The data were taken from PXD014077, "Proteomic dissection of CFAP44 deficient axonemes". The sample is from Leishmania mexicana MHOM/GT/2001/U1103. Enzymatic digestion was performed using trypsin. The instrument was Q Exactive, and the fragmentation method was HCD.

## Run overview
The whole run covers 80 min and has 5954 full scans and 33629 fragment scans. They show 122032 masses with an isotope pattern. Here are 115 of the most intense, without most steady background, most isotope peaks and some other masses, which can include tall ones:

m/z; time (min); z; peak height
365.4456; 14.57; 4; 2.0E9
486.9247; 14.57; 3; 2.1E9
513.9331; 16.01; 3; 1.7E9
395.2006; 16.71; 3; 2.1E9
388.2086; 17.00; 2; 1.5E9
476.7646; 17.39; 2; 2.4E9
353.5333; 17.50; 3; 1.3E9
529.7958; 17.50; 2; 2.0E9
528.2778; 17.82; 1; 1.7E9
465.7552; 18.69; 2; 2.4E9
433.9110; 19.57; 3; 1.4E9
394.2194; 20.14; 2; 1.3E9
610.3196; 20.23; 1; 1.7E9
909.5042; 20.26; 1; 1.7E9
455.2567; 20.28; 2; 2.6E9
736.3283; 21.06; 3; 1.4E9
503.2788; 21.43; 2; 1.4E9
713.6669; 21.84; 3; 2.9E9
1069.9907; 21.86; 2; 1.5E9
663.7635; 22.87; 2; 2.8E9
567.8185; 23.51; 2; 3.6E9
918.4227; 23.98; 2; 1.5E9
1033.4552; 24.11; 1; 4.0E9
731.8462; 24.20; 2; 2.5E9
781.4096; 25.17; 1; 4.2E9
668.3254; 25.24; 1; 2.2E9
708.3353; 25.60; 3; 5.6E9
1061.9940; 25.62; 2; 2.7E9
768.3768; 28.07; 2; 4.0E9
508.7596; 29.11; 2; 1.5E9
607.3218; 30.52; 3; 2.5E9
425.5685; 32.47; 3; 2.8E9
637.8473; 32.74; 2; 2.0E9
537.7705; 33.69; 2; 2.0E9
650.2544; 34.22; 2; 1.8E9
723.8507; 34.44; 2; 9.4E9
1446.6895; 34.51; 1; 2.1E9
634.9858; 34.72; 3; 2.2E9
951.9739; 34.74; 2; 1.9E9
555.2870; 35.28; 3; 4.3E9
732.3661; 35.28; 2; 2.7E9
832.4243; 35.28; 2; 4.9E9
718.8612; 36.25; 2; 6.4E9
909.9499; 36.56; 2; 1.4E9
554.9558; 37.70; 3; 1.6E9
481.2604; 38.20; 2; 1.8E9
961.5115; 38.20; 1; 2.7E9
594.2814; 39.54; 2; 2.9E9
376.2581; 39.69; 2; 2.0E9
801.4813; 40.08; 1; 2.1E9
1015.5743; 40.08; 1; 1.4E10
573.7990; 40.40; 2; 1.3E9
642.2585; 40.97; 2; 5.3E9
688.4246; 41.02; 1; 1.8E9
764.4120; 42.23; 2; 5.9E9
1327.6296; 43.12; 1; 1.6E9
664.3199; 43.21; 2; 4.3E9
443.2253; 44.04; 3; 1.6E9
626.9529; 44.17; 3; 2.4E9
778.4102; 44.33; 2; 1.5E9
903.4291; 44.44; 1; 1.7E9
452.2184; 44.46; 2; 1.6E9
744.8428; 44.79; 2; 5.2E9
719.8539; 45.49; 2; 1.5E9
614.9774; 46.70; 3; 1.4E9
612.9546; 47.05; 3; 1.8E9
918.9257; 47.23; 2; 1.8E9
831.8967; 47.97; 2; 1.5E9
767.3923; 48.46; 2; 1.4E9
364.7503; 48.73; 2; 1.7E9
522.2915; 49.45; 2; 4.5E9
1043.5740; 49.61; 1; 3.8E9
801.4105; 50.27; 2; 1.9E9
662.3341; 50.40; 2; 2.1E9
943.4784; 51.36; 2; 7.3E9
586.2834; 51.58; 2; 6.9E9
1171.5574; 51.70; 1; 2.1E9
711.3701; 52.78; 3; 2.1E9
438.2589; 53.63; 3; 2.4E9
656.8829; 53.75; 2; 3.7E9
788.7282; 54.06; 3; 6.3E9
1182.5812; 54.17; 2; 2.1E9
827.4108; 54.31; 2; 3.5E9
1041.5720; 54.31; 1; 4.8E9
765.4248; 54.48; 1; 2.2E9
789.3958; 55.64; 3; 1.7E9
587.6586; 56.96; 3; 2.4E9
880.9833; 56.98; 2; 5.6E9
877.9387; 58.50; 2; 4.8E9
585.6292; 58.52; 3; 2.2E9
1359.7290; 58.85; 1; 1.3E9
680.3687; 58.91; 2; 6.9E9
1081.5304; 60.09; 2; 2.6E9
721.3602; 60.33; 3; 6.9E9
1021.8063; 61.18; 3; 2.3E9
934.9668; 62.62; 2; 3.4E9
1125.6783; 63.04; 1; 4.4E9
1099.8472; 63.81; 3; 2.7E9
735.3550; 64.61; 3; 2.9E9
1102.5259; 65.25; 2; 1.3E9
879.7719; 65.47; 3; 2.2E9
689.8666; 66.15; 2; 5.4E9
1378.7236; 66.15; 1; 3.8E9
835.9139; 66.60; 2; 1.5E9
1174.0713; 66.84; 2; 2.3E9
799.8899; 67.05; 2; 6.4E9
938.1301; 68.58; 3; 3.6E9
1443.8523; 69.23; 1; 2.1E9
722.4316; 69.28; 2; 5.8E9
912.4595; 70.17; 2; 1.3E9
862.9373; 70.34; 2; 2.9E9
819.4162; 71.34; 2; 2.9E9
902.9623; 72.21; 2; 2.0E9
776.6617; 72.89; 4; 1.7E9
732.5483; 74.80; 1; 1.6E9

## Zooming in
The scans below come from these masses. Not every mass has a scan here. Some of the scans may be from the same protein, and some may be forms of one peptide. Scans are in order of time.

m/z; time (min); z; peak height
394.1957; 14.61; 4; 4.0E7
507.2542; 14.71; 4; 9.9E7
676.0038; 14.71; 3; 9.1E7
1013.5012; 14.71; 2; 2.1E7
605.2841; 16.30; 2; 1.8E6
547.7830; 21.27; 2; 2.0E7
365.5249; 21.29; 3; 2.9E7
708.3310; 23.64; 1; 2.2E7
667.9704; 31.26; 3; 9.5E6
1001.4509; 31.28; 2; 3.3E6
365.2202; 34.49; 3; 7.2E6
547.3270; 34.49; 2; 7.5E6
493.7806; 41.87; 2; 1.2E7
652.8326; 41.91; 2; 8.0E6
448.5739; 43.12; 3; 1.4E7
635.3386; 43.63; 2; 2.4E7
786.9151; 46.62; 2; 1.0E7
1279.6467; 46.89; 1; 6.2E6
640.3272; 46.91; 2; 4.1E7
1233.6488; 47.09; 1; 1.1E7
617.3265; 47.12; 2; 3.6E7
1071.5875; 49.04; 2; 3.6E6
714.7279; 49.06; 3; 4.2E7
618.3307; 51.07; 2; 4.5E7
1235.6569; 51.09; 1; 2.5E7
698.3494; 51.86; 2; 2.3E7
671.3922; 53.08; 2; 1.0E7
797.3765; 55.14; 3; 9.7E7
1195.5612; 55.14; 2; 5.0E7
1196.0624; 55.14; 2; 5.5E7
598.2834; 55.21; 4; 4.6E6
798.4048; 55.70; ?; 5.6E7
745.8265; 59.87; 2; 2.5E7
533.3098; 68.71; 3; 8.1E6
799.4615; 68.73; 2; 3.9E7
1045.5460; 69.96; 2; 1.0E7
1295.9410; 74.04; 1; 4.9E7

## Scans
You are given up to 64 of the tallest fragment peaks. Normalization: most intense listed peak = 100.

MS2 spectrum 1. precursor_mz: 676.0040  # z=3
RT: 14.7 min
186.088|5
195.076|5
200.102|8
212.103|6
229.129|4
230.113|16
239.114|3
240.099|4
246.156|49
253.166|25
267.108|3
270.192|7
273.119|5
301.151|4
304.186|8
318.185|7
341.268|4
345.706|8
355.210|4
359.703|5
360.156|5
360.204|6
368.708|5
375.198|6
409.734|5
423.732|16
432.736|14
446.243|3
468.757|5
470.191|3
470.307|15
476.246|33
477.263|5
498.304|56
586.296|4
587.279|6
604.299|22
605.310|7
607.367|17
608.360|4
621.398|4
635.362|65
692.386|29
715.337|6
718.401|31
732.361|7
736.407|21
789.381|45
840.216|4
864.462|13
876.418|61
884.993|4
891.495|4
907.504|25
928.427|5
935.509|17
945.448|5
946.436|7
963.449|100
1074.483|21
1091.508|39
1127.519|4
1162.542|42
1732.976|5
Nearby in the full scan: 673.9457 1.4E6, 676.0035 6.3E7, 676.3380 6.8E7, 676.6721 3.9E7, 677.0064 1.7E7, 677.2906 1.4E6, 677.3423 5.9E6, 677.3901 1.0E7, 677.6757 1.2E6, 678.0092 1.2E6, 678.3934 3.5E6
Peptide: LRVEHTQAQSSGQQTEAR
Match probability: 0.90
Peak identities:
* 186.09 = internal GQ
* 200.10 = internal QA
* 229.13 = y2-17
* 230.11 = y4-17^2
* 239.11 = internal HT
* 246.16 = y2
* 253.17 = b2-17
* 267.11 = internal EH
* 270.19 = b2
* 273.12 = internal SGQ
* 301.15 = internal TQA
* 318.19 = b5^2
* 341.27 = a3
* 359.70 = b6-18^2
* 368.71 = b6^2
* 375.20 = y3
* 423.73 = b7-18^2
* 432.74 = b7^2
* 470.31 = a4
* 476.25 = y4
* 498.30 = b4
* 586.30 = y5-18
* 587.28 = y5-17
* 604.30 = y5
* 607.37 = a5
* 635.36 = b5
* 715.34 = y6-17
* 718.40 = b6-18
* 732.36 = y6
* 736.41 = b6
* 789.38 = y7
* 864.46 = b7
* 876.42 = y8
* 907.50 = a8
* 935.51 = b8
* 945.45 = y9-18
* 963.45 = y9
* 1074.48 = y10-17
* 1091.51 = y10
* 1162.54 = y11

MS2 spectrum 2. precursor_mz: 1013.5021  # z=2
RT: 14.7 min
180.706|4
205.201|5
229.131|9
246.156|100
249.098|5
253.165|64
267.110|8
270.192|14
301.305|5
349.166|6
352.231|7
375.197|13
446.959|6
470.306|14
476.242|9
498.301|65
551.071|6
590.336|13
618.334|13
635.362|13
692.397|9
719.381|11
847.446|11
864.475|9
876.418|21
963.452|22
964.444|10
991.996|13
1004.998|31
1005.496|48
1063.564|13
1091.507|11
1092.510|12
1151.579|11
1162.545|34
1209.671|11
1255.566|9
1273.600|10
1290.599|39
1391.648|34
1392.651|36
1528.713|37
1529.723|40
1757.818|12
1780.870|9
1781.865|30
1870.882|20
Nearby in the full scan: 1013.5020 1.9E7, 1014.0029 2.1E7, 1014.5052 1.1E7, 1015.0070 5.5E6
The same neutral mass as scan 1, in a different charge state and at about the same time. Shared peaks include that scan's b7, y2, y3, y4, y8, y9, y10 and y11.
Peptide: LRVEHTQAQSSGQQTEAR
Match probability: 0.90
Peak identities:
* 229.13 = y2-17
* 246.16 = y2
* 249.10 = internal EH-18
* 253.17 = b2-17
* 267.11 = internal EH
* 270.19 = b2
* 352.23 = b3-17
* 375.20 = y3
* 470.31 = a4
* 476.24 = y4
* 498.30 = b4
* 618.33 = b5-17
* 635.36 = b5
* 719.38 = b6-17
* 847.45 = b7-17
* 864.48 = b7
* 876.42 = y8
* 963.45 = y9
* 1005.00 = precursor-17^2
* 1005.50 = precursor-17^2 isotope
* 1063.56 = b9
* 1091.51 = y10
* 1092.51 = y10 isotope
* 1162.55 = y11
* 1290.60 = y12
* 1391.65 = y13
* 1392.65 = y13 isotope
* 1528.71 = y14
* 1529.72 = y14 isotope
* 1780.87 = b16

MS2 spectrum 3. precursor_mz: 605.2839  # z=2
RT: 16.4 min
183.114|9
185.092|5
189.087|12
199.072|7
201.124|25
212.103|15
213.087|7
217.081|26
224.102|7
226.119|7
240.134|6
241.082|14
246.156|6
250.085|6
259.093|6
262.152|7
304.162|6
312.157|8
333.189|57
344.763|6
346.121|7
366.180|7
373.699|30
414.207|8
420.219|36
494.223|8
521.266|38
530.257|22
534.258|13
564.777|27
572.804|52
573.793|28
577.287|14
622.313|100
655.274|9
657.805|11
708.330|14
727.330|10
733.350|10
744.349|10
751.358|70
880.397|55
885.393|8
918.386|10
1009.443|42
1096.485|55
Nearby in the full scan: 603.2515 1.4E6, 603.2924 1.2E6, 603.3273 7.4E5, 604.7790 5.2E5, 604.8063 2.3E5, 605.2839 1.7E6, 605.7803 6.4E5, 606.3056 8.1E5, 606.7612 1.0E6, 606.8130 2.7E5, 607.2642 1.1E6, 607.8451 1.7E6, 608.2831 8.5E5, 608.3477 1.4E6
Peptide: LSEEETTSASR
Match probability: 0.99
Peak identities:
* 183.11 = b2-18
* 189.09 = internal TS
* 199.07 = internal SE-18
* 201.12 = b2
* 217.08 = internal SE
* 241.08 = internal EE-18
* 259.09 = internal EE
* 262.15 = y2
* 312.16 = b3-18
* 333.19 = y3
* 346.12 = internal SEE
* 420.22 = y4
* 521.27 = y5
* 622.31 = y6
* 733.35 = y7-18
* 751.36 = y7
* 880.40 = y8
* 1009.44 = y9
* 1096.49 = y10

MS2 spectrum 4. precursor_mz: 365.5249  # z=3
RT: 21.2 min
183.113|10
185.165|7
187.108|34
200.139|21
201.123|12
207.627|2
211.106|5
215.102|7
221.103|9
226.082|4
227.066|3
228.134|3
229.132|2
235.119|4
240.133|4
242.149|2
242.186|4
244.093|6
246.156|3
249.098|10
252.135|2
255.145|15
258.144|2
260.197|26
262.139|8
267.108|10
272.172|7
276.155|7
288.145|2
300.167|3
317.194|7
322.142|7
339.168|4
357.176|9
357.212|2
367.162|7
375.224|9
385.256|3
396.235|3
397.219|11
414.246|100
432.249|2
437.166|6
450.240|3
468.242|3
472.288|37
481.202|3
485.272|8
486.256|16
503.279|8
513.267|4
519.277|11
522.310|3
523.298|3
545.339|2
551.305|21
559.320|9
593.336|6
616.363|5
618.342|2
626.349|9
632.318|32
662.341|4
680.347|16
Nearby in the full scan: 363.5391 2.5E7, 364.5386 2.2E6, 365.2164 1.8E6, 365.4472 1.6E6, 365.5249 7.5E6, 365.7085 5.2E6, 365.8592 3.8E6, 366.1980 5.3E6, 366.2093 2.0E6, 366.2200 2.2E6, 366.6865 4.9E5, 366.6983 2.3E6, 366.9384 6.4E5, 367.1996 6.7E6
Peptide: SLDVEHPAAR
Match probability: 0.99
Peak identities:
* 183.11 = b2-18
* 201.12 = b2
* 207.63 = y4^2
* 229.13 = y2-17
* 240.13 = internal PAA
* 246.16 = y2
* 276.16 = y5^2
* 300.17 = y3-17
* 317.19 = y3
* 396.24 = y4-18
* 397.22 = y4-17
* 414.25 = y4
* 481.20 = internal DVEH
* 551.31 = y5
* 662.34 = y6-18
* 680.35 = y6

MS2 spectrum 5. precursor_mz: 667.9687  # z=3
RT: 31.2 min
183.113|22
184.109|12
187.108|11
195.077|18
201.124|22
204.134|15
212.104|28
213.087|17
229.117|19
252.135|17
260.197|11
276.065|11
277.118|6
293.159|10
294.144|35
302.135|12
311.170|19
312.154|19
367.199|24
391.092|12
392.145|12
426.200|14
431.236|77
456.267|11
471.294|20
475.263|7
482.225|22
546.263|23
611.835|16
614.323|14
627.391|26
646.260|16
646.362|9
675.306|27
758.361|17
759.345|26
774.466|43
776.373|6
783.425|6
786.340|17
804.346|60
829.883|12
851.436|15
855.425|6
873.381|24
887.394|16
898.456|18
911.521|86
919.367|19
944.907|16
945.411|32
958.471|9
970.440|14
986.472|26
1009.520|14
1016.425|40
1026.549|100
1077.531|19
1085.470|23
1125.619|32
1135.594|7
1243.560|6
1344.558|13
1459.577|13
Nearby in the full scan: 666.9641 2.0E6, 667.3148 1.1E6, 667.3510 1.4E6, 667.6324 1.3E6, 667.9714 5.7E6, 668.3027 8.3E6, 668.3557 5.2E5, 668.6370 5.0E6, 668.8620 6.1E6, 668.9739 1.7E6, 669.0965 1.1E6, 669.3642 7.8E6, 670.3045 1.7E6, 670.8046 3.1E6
Peptide: IDDC[Carbamidomethyl]VRLNPDEEDQQR
Match probability: 0.99
Peak identities:
* 201.12 = a2
* 229.12 = b2
* 391.09 = internal DDC[Carbamidomethyl]
* 431.24 = y3
* 546.26 = y4
* 675.31 = y5
* 759.35 = b6
* 786.34 = b13^2
* 804.35 = y6
* 829.88 = y13^2
* 887.39 = y14^2
* 919.37 = y7
* 944.91 = y15^2
* 945.41 = y15^2 isotope
* 958.47 = a8
* 986.47 = b8
* 1016.43 = y8
* 1243.56 = y10

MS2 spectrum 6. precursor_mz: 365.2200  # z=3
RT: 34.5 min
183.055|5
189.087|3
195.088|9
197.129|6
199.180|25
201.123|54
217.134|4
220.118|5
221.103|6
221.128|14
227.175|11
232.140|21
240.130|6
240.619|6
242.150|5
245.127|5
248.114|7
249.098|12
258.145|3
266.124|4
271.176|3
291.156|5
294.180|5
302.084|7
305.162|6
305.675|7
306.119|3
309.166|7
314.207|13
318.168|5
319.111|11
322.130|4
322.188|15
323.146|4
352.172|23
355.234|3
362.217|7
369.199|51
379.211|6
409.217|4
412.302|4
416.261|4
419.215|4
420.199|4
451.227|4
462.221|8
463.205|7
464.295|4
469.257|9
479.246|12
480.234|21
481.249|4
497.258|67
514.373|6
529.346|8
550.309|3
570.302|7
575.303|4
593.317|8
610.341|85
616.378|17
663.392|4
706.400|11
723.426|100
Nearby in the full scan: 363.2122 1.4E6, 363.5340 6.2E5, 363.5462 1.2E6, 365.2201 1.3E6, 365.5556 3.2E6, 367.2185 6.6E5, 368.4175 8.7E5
Peptide: AVSILLQHGR
Match probability: 0.99
Peak identities:
* 195.09 = internal HG
* 199.18 = internal IL-28
* 201.12 = internal SI
* 227.18 = internal IL
* 232.14 = y2
* 240.62 = y4-17^2
* 242.15 = internal LQ
* 258.15 = b3
* 266.12 = internal QH
* 305.68 = y5^2
* 314.21 = internal SIL
* 323.15 = internal QHG
* 352.17 = y3-17
* 355.23 = internal LLQ
* 362.22 = y6^2
* 369.20 = y3
* 379.21 = internal LQH
* 479.25 = y4-18
* 480.23 = y4-17
* 497.26 = y4
* 593.32 = y5-17
* 610.34 = y5
* 706.40 = y6-17
* 723.43 = y6

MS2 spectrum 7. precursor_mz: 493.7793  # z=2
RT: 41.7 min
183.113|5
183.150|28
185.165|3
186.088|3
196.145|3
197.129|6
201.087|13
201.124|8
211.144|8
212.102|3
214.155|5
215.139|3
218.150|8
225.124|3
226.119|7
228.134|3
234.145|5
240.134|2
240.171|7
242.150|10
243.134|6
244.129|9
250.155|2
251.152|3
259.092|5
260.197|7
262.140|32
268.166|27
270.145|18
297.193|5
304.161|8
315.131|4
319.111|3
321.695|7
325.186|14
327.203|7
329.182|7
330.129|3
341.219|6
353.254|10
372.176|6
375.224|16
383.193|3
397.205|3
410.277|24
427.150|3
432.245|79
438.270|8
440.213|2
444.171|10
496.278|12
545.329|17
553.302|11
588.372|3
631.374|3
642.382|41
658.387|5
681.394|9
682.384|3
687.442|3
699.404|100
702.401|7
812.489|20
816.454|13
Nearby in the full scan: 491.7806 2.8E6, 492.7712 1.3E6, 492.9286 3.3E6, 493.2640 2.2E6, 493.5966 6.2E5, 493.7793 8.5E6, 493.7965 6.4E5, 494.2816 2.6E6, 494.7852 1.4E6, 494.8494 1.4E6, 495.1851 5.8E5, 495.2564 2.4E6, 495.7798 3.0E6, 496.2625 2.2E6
Peptide: SSLGPIGLDK
Match probability: 0.99
Peak identities:
* 183.11 = internal SL-18
* 183.15 = internal PI-28
* 201.12 = internal SL
* 211.14 = internal PI
* 244.13 = y2-18
* 262.14 = y2
* 268.17 = internal LGP
* 270.15 = b3-18
* 321.70 = y6^2
* 325.19 = internal GPIG
* 375.22 = y3
* 432.25 = y4
* 496.28 = internal PIGLD
* 545.33 = y5
* 642.38 = y6
* 681.39 = y7-18
* 699.40 = y7
* 812.49 = y8

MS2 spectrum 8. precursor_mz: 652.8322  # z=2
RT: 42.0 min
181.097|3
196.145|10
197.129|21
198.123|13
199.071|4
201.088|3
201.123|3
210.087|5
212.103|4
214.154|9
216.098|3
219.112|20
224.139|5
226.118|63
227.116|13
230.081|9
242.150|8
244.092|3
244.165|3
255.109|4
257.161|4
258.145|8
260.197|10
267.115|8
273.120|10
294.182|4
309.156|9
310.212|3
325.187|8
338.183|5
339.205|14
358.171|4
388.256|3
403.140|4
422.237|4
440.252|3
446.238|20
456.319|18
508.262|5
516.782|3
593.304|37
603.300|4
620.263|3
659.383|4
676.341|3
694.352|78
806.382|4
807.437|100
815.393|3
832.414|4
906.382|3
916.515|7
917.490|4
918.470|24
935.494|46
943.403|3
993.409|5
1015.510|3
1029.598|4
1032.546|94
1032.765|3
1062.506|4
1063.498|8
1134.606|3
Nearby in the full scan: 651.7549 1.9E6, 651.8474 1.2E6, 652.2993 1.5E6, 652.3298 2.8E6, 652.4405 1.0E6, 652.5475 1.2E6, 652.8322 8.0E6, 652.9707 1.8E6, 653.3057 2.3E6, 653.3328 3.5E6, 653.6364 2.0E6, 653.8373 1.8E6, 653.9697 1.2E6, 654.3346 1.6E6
Peptide: GNTPQLTFAAER
Match probability: 0.99
Peak identities:
* 198.12 = internal PQ-28
* 201.09 = internal AE
* 214.15 = internal QL-28
* 216.10 = internal NT
* 219.11 = internal FA
* 226.12 = internal PQ
* 242.15 = internal QL
* 255.11 = b3-18
* 273.12 = b3
* 339.21 = internal PQL
* 358.17 = y3-17
* 440.25 = internal TPQL
* 446.24 = y4
* 508.26 = y9-17^2
* 516.78 = y9^2
* 593.30 = y5
* 676.34 = y6-18
* 694.35 = y6
* 807.44 = y7
* 917.49 = y8-18
* 918.47 = y8-17
* 935.49 = y8
* 1032.55 = y9

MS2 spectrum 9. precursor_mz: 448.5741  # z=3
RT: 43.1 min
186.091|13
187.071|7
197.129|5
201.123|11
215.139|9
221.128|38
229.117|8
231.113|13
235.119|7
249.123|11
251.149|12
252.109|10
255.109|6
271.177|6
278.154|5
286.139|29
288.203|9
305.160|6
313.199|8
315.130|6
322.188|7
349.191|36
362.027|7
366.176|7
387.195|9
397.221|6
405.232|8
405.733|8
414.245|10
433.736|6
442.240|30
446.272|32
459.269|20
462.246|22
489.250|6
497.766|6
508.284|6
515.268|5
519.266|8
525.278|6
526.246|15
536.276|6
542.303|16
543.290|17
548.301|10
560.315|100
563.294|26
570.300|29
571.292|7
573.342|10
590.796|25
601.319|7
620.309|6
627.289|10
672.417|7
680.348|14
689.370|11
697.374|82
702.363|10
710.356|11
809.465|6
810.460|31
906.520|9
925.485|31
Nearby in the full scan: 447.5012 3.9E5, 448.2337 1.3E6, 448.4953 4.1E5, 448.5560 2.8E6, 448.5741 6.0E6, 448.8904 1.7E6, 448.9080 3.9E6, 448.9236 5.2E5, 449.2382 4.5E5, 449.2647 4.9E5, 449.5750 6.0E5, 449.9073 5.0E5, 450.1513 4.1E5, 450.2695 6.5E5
Peptide: FTGLDLHNGTLR
Match probability: 0.99
Peak identities:
* 197.13 = internal TL-18
* 201.12 = internal LD-28
* 215.14 = internal TL
* 221.13 = a2
* 229.12 = internal LD
* 231.11 = b2-18
* 249.12 = b2
* 251.15 = internal LH
* 252.11 = internal HN
* 271.18 = y2-17
* 278.15 = a3
* 286.14 = internal GLD
* 288.20 = y2
* 349.19 = y6^2
* 366.18 = internal DLH
* 397.22 = y7-17^2
* 405.73 = y7^2
* 446.27 = y4
* 542.30 = y5-18
* 543.29 = y5-17
* 548.30 = y10^2
* 560.32 = y5
* 680.35 = y6-17
* 697.37 = y6
* 810.46 = y7
* 925.49 = y8
Probable second peptide in the scan: RVGEQFTGM[Oxidation]FR, charge 3, m/z 448.56; its peaks: b3 313.20, y2 322.19, b4 442.24, y4 526.25, b5 570.30, y5 627.29

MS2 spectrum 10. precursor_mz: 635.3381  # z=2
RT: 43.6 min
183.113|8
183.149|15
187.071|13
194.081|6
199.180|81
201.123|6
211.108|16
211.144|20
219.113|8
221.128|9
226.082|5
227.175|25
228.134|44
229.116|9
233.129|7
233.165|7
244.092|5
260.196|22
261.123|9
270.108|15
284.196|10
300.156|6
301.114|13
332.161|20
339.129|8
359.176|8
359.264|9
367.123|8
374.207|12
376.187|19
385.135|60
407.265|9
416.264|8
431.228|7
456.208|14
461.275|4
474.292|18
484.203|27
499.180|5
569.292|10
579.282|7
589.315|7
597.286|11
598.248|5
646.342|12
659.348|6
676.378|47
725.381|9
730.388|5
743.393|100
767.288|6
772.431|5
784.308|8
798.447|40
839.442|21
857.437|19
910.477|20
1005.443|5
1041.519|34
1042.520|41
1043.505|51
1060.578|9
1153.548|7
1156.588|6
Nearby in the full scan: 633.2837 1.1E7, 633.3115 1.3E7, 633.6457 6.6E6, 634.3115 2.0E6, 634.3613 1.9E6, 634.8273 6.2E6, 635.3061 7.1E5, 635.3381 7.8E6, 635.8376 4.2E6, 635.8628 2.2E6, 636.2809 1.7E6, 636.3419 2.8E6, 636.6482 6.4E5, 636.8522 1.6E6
Peptide: LLGENPGDDVLK
Match probability: 0.99
Peak identities:
* 199.18 = a2
* 227.18 = b2
* 260.20 = y2
* 270.11 = internal PGD
* 284.20 = b3
* 300.16 = internal LGE
* 301.11 = internal GEN
* 359.26 = y3
* 385.14 = internal PGDD
* 474.29 = y4
* 484.20 = internal PGDDV
* 589.32 = y5
* 597.29 = internal PGDDVL
* 646.34 = y6
* 725.38 = y7-18
* 743.39 = y7
* 857.44 = y8
* 1043.51 = y10
* 1156.59 = y11

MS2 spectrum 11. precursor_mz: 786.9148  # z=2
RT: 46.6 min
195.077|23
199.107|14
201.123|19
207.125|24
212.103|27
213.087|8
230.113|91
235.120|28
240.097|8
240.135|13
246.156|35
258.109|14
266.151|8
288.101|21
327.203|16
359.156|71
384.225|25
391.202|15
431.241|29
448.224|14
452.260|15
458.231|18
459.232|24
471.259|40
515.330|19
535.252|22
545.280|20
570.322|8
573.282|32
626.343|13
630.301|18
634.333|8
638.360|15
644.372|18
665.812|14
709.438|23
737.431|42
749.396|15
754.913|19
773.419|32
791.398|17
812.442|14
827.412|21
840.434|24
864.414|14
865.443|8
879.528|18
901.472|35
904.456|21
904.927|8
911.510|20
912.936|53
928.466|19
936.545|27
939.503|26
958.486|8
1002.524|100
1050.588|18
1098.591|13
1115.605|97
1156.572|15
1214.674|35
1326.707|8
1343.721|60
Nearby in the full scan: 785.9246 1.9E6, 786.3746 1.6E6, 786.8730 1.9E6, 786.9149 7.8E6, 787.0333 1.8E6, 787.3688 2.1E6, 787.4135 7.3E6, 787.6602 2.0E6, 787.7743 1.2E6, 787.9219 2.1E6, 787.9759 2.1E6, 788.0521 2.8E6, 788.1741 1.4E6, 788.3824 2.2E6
Peptide: TQEVLTQEELNLR
Match probability: 0.99
Peak identities:
* 212.10 = b2-18
* 213.09 = b2-17
* 230.11 = b2
* 359.16 = b3
* 515.33 = y4
* 644.37 = y5
* 773.42 = y6
* 901.47 = y7
* 1002.52 = y8
* 1115.61 = y9
* 1214.67 = y10
* 1343.72 = y11

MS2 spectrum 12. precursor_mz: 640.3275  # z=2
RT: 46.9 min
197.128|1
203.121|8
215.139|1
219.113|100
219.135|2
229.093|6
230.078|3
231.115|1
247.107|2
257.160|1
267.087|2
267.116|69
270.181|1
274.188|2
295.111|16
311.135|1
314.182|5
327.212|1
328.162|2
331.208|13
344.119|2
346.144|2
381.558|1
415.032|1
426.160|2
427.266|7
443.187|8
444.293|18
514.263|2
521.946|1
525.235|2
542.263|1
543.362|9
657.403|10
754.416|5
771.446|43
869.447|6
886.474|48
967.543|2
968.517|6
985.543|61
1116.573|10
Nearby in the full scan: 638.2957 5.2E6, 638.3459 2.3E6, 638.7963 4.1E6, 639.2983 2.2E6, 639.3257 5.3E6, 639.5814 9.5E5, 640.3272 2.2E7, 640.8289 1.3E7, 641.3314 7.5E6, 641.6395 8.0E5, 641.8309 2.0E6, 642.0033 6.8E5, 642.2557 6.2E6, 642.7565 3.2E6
Peptide: YMVDNNVLGVR
Match probability: 0.99
Peak identities:
* 203.12 = internal MV-28
* 229.09 = internal NN
* 230.08 = internal DN
* 231.12 = internal MV
* 257.16 = y2-17
* 267.12 = a2
* 270.18 = internal VLG
* 274.19 = y2
* 295.11 = b2
* 314.18 = y3-17
* 328.16 = internal NNV
* 331.21 = y3
* 344.12 = internal DNN
* 346.14 = internal MVD
* 427.27 = y4-17
* 443.19 = internal VDNN
* 444.29 = y4
* 543.36 = y5
* 657.40 = y6
* 754.42 = y7-17
* 771.45 = y7
* 869.45 = y8-17
* 886.47 = y8
* 968.52 = y9-17
* 985.54 = y9
* 1116.57 = y10

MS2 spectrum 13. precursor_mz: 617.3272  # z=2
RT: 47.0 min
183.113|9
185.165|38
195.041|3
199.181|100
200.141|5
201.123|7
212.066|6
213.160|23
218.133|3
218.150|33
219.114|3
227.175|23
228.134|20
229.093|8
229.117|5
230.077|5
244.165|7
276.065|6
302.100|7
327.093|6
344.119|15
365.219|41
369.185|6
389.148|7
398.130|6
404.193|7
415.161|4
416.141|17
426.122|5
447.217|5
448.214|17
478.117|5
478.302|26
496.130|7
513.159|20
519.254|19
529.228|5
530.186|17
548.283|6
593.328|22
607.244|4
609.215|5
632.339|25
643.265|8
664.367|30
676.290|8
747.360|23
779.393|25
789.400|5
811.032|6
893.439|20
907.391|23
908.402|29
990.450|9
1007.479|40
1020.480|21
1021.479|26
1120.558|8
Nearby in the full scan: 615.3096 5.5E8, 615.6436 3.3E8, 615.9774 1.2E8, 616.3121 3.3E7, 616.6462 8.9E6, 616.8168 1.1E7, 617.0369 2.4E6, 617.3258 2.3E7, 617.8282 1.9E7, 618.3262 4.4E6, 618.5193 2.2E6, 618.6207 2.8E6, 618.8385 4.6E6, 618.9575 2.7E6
Peptide: ILNNDADLFAK
Match probability: 0.99
Peak identities:
* 199.18 = a2
* 200.14 = y2-18
* 201.12 = y2-17
* 218.15 = y2
* 219.11 = internal FA
* 227.18 = b2
* 228.13 = internal LN
* 229.09 = internal NN
* 229.12 = internal DL
* 230.08 = internal ND
* 302.10 = internal DAD
* 344.12 = internal NND
* 365.22 = y3
* 416.14 = internal NDAD
* 447.22 = y8^2
* 478.30 = y4
* 593.33 = y5
* 664.37 = y6
* 779.39 = y7
* 893.44 = y8
* 990.45 = y9-17
* 1007.48 = y9
* 1120.56 = y10

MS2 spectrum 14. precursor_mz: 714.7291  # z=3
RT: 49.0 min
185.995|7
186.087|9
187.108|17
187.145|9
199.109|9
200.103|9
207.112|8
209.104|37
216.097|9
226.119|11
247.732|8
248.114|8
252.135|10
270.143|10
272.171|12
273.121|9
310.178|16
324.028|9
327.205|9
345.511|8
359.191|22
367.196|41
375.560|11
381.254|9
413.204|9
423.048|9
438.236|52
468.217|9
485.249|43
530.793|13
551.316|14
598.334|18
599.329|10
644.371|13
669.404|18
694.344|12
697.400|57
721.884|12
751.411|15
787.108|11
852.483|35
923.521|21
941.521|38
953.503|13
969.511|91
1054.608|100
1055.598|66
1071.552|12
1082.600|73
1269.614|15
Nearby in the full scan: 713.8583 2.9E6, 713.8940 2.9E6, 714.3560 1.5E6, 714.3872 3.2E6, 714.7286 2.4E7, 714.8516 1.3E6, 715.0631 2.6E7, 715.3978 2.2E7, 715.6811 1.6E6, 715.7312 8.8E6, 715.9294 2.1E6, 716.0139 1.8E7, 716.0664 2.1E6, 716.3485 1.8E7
Peptide: RAQELVSQGIHATSIIAGYK
Match probability: 0.99
Peak identities:
* 186.09 = internal QG
* 187.11 = internal VS
* 200.10 = internal AQ
* 209.10 = internal HA
* 216.10 = internal SQ
* 273.12 = internal SQG
* 310.18 = y2
* 367.20 = y3
* 438.24 = y4
* 468.22 = b4-17
* 485.25 = b4
* 530.79 = y10^2
* 551.32 = y5
* 598.33 = b5
* 669.40 = a6
* 697.40 = b6
* 852.48 = y8
* 923.52 = y9
* 941.52 = a9
* 969.51 = b9
* 1054.61 = a10
* 1082.60 = b10

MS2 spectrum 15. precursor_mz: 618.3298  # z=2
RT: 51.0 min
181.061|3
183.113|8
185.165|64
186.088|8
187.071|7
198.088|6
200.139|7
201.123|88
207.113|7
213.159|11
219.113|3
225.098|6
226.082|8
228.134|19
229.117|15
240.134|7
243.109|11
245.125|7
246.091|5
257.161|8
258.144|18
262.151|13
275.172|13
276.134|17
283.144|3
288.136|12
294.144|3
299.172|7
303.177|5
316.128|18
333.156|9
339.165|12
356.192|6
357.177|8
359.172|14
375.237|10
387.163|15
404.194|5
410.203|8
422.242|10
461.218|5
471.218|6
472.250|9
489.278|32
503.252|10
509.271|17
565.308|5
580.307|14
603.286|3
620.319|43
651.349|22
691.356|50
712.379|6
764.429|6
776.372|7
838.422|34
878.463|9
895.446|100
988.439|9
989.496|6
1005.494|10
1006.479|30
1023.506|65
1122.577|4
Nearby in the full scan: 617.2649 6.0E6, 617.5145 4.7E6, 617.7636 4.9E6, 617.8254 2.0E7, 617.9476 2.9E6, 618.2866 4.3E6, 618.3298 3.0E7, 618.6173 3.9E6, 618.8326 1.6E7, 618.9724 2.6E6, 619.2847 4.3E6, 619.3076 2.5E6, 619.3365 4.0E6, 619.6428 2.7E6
Peptide: LVQGFAMNLSR
Match probability: 0.99
Peak identities:
* 183.11 = internal LS-18
* 185.17 = a2
* 186.09 = internal QG
* 200.14 = internal VQ-28
* 201.12 = internal LS
* 213.16 = b2
* 219.11 = internal FA
* 228.13 = internal VQ
* 245.13 = y2-17
* 246.09 = internal MN
* 262.15 = y2
* 276.13 = internal GFA
* 333.16 = internal QGF
* 359.17 = internal MNL
* 375.24 = y3
* 404.19 = internal QGFA
* 472.25 = y4-17
* 489.28 = y4
* 503.25 = y9-18^2
* 603.29 = y5-17
* 620.32 = y5
* 691.36 = y6
* 838.42 = y7
* 895.45 = y8
* 1005.49 = y9-18
* 1006.48 = y9-17
* 1023.51 = y9
* 1122.58 = y10

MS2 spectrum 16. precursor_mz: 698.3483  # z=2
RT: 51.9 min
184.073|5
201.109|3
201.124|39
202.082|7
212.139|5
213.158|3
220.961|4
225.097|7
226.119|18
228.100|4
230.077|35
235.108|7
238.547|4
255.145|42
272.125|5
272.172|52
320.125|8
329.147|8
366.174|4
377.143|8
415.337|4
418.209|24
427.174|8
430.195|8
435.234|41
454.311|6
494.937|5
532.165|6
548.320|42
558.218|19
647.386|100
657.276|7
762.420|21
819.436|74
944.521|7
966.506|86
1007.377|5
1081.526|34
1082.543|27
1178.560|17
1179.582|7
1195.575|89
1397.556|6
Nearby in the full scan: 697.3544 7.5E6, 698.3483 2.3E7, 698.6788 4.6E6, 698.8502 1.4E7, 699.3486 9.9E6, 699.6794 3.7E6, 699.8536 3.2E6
Peptide: TVNDFGDVIYPR
Match probability: 0.99
Peak identities:
* 201.12 = b2
* 202.08 = internal ND-28
* 213.16 = internal VI
* 230.08 = internal ND
* 255.15 = y2-17
* 272.13 = internal GDV
* 272.17 = y2
* 320.13 = internal DFG
* 329.15 = internal VND
* 377.14 = internal NDF
* 418.21 = y3-17
* 430.20 = b4
* 435.23 = y3
* 548.32 = y4
* 647.39 = y5
* 762.42 = y6
* 819.44 = y7
* 966.51 = y8
* 1081.53 = y9
* 1178.56 = y10-17
* 1195.58 = y10

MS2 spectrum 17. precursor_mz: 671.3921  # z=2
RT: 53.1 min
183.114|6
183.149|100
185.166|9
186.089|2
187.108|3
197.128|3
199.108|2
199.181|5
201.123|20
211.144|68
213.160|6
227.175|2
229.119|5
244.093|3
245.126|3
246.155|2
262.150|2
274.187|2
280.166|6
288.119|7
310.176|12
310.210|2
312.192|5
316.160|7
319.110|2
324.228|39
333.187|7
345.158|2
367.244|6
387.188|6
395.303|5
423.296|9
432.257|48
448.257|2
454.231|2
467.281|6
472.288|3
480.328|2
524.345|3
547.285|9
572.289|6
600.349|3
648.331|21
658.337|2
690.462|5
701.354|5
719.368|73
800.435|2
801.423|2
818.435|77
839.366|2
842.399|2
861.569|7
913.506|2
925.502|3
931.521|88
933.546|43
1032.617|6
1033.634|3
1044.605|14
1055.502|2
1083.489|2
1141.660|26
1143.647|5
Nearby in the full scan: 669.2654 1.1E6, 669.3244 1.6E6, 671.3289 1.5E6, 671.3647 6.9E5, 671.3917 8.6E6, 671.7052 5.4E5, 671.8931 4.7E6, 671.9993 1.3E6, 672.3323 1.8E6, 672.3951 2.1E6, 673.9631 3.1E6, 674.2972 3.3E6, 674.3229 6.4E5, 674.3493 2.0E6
Peptide: VTPILVATDVASR
Match probability: 0.99
Peak identities:
* 183.11 = b2-18
* 183.15 = internal PI-28
* 185.17 = internal LV-28
* 199.11 = internal TP
* 199.18 = internal IL-28
* 201.12 = b2
* 211.14 = internal PI
* 213.16 = internal LV
* 227.18 = internal IL
* 245.13 = y2-17
* 262.15 = y2
* 280.17 = b3-18
* 288.12 = internal ATD
* 312.19 = internal TPI
* 316.16 = y3-17
* 324.23 = internal PIL
* 333.19 = y3
* 387.19 = internal VATD
* 423.30 = internal PILV
* 432.26 = y4
* 524.35 = b5
* 547.29 = y5
* 648.33 = y6
* 701.35 = y7-18
* 719.37 = y7
* 818.44 = y8
* 913.51 = y9-18
* 931.52 = y9
* 1044.61 = y10
* 1141.66 = y11

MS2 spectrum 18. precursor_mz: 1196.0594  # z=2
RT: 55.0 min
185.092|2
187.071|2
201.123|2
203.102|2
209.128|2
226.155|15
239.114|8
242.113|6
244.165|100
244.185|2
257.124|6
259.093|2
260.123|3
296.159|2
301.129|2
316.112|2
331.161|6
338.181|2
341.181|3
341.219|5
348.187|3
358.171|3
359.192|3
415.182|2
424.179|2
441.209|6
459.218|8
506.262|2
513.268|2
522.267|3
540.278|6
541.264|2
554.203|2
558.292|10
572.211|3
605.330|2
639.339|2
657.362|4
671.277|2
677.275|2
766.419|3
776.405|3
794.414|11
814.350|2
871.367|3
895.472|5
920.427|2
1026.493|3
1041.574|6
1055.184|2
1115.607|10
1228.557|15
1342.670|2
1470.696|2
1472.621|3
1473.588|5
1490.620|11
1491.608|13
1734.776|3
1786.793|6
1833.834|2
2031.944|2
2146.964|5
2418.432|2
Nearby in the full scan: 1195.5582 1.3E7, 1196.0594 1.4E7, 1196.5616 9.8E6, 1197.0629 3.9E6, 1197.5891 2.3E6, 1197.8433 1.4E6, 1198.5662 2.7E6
Peptide: TTGAQVVHTMSDLEGEEVFDPK via the M+1 peak
Match probability: 0.99
Peak identities:
* 185.09 = b2-18
* 187.07 = internal EG
* 203.10 = b2
* 226.16 = y2-18
* 239.11 = internal HT
* 242.11 = b3-18
* 244.17 = y2
* 257.12 = internal GAQ
* 259.09 = internal EE
* 260.12 = b3
* 316.11 = internal EGE
* 331.16 = b4
* 338.18 = internal VHT
* 341.18 = y3-18
* 358.17 = internal TGAQ
* 359.19 = y3
* 415.18 = internal DLEG
* 441.21 = b5-18
* 459.22 = b5
* 506.26 = y4
* 540.28 = b6-18
* 541.26 = b6-17
* 558.29 = b6
* 605.33 = y5
* 639.34 = b7-18
* 657.36 = b7
* 766.42 = a8
* 776.41 = b8-18
* 794.41 = b8
* 895.47 = b9
* 920.43 = y8
* 1026.49 = b10
* 1228.56 = b12
* 1470.70 = b14
* 2031.94 = b19
* 2146.96 = b20

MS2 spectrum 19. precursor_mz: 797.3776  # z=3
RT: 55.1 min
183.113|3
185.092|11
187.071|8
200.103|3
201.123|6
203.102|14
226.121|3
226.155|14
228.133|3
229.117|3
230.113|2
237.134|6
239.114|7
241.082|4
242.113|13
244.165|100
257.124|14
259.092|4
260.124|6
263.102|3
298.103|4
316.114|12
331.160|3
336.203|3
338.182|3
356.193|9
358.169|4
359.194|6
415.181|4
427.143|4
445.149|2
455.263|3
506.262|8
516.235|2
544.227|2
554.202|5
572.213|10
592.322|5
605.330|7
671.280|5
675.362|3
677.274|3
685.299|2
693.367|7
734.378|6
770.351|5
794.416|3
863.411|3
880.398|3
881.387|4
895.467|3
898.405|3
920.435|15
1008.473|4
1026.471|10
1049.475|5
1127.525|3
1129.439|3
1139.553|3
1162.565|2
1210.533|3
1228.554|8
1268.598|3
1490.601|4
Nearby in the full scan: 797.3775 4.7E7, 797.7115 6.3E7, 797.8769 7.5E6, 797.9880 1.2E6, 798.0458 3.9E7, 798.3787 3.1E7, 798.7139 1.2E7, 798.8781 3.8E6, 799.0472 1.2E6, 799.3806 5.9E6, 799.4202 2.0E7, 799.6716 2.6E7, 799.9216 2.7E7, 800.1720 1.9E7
Peptide: TTGAQVVHTMSDLEGEEVFDPK
Match probability: 0.99
Peak identities:
* 185.09 = b2-18
* 187.07 = internal EG
* 200.10 = internal AQ
* 201.12 = internal DL-28
* 203.10 = b2
* 226.16 = y2-18
* 228.13 = internal QV
* 229.12 = internal DL
* 230.11 = internal TGA
* 237.13 = internal VH
* 239.11 = internal HT
* 241.08 = internal EE-18
* 242.11 = b3-18
* 244.17 = y2
* 257.12 = internal GAQ
* 259.09 = internal EE
* 260.12 = b3
* 263.10 = internal FD
* 298.10 = internal EGE-18
* 316.11 = internal EGE
* 331.16 = b4
* 336.20 = internal VVH
* 338.18 = internal VHT
* 356.19 = internal GAQV
* 358.17 = internal TGAQ
* 359.19 = y3
* 415.18 = internal DLEG
* 506.26 = y4
* 516.24 = y9-18^2
* 605.33 = y5
* 734.38 = y6
* 794.42 = b8
* 863.41 = y7
* 895.47 = b9
* 920.44 = y8
* 1049.48 = y9
* 1162.57 = y10
* 1210.53 = b12-18
* 1228.55 = b12

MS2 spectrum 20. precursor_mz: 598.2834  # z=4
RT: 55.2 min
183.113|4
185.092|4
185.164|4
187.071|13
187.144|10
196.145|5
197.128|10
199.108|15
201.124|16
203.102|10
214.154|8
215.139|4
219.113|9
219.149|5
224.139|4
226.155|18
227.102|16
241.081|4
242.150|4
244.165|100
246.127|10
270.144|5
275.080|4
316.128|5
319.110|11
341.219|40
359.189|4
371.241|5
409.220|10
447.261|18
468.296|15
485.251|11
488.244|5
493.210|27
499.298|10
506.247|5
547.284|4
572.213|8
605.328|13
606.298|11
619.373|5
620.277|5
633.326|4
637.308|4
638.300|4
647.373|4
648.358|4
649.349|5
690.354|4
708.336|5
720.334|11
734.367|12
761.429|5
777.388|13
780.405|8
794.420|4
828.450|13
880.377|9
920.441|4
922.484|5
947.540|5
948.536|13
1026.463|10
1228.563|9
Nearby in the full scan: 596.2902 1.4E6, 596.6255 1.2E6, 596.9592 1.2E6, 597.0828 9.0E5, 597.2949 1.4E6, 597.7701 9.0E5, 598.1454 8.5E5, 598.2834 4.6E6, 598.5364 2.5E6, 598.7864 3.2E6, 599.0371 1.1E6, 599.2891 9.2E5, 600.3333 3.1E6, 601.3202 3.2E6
The same neutral mass as scan 19, at another charge and at about the same time. Shared peaks include that scan's b2, b8, b12, y2, y3, y5, y6 and y8.
Peptide: TTGAQVVHTMSDLEGEEVFDPK
Match probability: 0.90
Peak identities:
* 185.09 = b2-18
* 203.10 = b2
* 226.16 = y2-18
* 244.17 = y2
* 359.19 = y3
* 488.24 = y4-18
* 605.33 = y5
* 734.37 = y6
* 777.39 = b8-17
* 794.42 = b8
* 920.44 = y8
* 1228.56 = b12

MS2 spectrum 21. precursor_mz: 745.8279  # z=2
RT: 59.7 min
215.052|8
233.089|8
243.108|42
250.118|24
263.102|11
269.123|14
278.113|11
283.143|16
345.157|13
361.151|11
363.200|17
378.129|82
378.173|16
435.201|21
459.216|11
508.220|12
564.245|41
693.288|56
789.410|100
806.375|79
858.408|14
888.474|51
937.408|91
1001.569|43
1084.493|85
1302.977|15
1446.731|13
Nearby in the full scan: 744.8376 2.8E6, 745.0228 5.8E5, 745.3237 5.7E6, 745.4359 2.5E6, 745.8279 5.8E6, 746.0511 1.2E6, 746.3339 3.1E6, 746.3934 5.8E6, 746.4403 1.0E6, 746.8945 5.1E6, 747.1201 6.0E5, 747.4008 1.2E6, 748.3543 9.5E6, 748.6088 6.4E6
Peptide: GANYFMLEEMER via the M+1 peak
Match probability: 0.99
Peak identities:
* 243.11 = b3
* 250.12 = internal NY-28
* 278.11 = internal NY
* 435.20 = y3
* 564.25 = y4
* 693.29 = y5
* 806.38 = y6
* 937.41 = y7
* 1084.49 = y8

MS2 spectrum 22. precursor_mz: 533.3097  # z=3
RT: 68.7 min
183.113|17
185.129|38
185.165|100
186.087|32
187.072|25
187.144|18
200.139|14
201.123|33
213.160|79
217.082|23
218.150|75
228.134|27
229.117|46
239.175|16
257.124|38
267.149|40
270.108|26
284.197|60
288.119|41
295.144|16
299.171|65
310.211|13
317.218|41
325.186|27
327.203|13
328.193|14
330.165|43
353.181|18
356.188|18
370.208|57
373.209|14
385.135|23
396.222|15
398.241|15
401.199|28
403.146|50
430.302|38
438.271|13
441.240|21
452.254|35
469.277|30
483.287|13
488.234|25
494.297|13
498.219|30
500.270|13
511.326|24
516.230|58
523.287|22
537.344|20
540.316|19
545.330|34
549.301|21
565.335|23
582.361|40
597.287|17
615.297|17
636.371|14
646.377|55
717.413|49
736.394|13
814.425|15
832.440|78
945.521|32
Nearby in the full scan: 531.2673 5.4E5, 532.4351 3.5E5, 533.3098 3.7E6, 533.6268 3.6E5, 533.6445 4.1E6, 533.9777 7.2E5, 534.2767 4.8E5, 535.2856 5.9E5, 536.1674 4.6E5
Peptide: VLALNAALDATDLVAK
Match probability: 0.99
Peak identities:
* 185.13 = internal LA
* 185.17 = a2
* 186.09 = internal NA
* 187.07 = internal DA
* 200.14 = y2-18
* 201.12 = y2-17
* 213.16 = b2
* 217.08 = internal TD
* 218.15 = y2
* 228.13 = internal LN
* 229.12 = internal LD
* 257.12 = internal NAA
* 270.11 = internal DAT-18
* 284.20 = b3
* 288.12 = internal DAT
* 299.17 = internal ALN
* 317.22 = y3
* 330.17 = internal TDL
* 370.21 = internal ALNA
* 401.20 = internal LDAT
* 403.15 = internal DATD
* 430.30 = y4
* 494.30 = b5-17
* 500.27 = y10-17^2
* 511.33 = b5
* 545.33 = y5
* 565.34 = b6-17
* 582.36 = b6
* 636.37 = b7-17
* 646.38 = y6
* 717.41 = y7
* 814.43 = y8-18
* 832.44 = y8
* 945.52 = y9

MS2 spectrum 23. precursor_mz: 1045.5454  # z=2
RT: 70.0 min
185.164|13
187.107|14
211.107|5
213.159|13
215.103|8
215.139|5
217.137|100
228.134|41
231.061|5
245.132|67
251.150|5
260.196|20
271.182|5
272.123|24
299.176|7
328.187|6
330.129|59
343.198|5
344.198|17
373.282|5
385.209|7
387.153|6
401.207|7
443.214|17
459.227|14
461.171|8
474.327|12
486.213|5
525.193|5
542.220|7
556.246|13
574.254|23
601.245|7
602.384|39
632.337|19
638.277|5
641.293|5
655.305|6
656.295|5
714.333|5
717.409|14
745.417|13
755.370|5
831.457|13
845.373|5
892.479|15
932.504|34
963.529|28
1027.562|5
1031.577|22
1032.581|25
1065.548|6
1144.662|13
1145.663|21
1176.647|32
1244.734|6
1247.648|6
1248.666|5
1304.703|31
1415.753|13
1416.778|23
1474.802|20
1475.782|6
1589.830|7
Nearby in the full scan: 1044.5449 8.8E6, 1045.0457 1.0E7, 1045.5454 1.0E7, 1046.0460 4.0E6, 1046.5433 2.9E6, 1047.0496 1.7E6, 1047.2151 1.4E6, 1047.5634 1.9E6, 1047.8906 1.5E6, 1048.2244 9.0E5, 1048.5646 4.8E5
Peptide: MLVDDVGDVLVTNDGATILK via the M+2 peak
Match probability: 0.99
Peak identities:
* 185.16 = internal LV-28
* 187.11 = internal VD-28
* 213.16 = internal LV
* 215.10 = internal VD
* 215.14 = internal TI
* 217.14 = a2
* 231.06 = internal DD
* 245.13 = b2
* 260.20 = y2
* 272.12 = internal DVG
* 328.19 = internal LVD
* 330.13 = internal VDD
* 343.20 = internal GATI
* 344.20 = b3
* 373.28 = y3
* 385.21 = internal GDVL
* 387.15 = internal DDVG
* 443.21 = internal LVDD
* 459.23 = b4
* 474.33 = y4
* 556.25 = b5-18
* 574.25 = b5
* 602.38 = y6
* 655.31 = b6-18
* 717.41 = y7
* 831.46 = y8
* 845.37 = b8
* 932.50 = y9
* 1031.58 = y10
* 1032.58 = y10 isotope
* 1144.66 = y11
* 1145.66 = y11 isotope
* 1415.75 = y14

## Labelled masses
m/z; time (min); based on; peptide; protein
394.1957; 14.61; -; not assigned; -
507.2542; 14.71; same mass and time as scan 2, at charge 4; LRVEHTQAQSSGQQTEAR; T-complex protein 1 subunit alpha (E9B3B0)
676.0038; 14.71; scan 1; LRVEHTQAQSSGQQTEAR; T-complex protein 1 subunit alpha (E9B3B0)
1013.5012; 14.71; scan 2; LRVEHTQAQSSGQQTEAR; T-complex protein 1 subunit alpha (E9B3B0)
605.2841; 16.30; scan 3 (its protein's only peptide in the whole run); LSEEETTSASR; Kinesin (E9AP94) (rests on one peptide)
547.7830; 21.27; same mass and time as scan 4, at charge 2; SLDVEHPAAR; T-complex protein 1 subunit alpha (E9B3B0)
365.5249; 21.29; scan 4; SLDVEHPAAR; T-complex protein 1 subunit alpha (E9B3B0)
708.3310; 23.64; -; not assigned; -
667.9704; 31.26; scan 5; IDDC[Carbamidomethyl]VRLNPDEEDQQR; T-complex protein 1 subunit alpha (E9B3B0)
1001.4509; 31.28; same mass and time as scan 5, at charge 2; IDDC[Carbamidomethyl]VRLNPDEEDQQR; T-complex protein 1 subunit alpha (E9B3B0)
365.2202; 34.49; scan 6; AVSILLQHGR; T-complex protein 1 subunit alpha (E9B3B0)
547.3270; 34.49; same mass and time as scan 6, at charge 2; AVSILLQHGR; T-complex protein 1 subunit alpha (E9B3B0)
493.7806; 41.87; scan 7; SSLGPIGLDK; T-complex protein 1 subunit alpha (E9B3B0)
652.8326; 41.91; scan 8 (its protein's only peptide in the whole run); GNTPQLTFAAER; Pumilio protein (E9B3U9) (rests on one peptide)
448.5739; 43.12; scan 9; FTGLDLHNGTLR; T-complex protein 1 subunit alpha (E9B3B0)
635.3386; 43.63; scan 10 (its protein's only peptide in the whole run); LLGENPGDDVLK; Centrin (E9AVX3) (rests on one peptide)
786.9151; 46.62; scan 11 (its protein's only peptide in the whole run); TQEVLTQEELNLR; Uncharacterized protein (E9AQW4) (rests on one peptide)
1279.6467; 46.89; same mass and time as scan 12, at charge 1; YMVDNNVLGVR; T-complex protein 1 subunit alpha (E9B3B0)
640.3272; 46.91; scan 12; YMVDNNVLGVR; T-complex protein 1 subunit alpha (E9B3B0)
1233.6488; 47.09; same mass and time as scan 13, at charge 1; ILNNDADLFAK; T-complex protein 1 subunit alpha (E9B3B0)
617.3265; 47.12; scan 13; ILNNDADLFAK; T-complex protein 1 subunit alpha (E9B3B0)
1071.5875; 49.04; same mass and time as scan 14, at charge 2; RAQELVSQGIHATSIIAGYK; T-complex protein 1 subunit alpha (E9B3B0)
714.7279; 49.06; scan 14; RAQELVSQGIHATSIIAGYK; T-complex protein 1 subunit alpha (E9B3B0)
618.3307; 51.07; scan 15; LVQGFAMNLSR; T-complex protein 1 subunit alpha (E9B3B0)
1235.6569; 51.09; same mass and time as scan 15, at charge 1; LVQGFAMNLSR; T-complex protein 1 subunit alpha (E9B3B0)
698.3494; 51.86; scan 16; TVNDFGDVIYPR; T-complex protein 1 subunit alpha (E9B3B0)
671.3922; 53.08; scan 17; VTPILVATDVASR; Probable eukaryotic initiation factor 4A (E9B6I9)
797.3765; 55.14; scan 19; TTGAQVVHTMSDLEGEEVFDPK; T-complex protein 1 subunit alpha (E9B3B0)
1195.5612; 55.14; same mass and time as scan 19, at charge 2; TTGAQVVHTMSDLEGEEVFDPK; T-complex protein 1 subunit alpha (E9B3B0)
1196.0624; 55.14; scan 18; TTGAQVVHTMSDLEGEEVFDPK via the M+1 peak; T-complex protein 1 subunit alpha (E9B3B0)
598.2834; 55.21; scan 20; TTGAQVVHTMSDLEGEEVFDPK; T-complex protein 1 subunit alpha (E9B3B0)
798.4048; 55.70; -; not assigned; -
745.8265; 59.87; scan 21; GANYFMLEEMER via the M+1 peak; T-complex protein 1 subunit alpha (E9B3B0)
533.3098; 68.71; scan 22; VLALNAALDATDLVAK; T-complex protein 1 subunit alpha (E9B3B0)
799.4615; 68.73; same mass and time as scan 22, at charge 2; VLALNAALDATDLVAK; T-complex protein 1 subunit alpha (E9B3B0)
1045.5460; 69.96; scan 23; MLVDDVGDVLVTNDGATILK via the M+2 peak; T-complex protein 1 subunit alpha (E9B3B0)
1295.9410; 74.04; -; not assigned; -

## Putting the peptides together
- Scans 1, 2, 4, 5, 6, 7, 9, 12, 13, 14, 15, 16, 18, 19, 20, 21, 22 and 23: 15 peptides of T-complex protein 1 subunit alpha (LMXM_31_3270, E9B3B0). These scans cover residues 38-77, 107-126, 164-174, 185-196, 198-207, 214-224, 303-313, 326-347, 383-394, 455-500 and 531-546 of its 546 residues.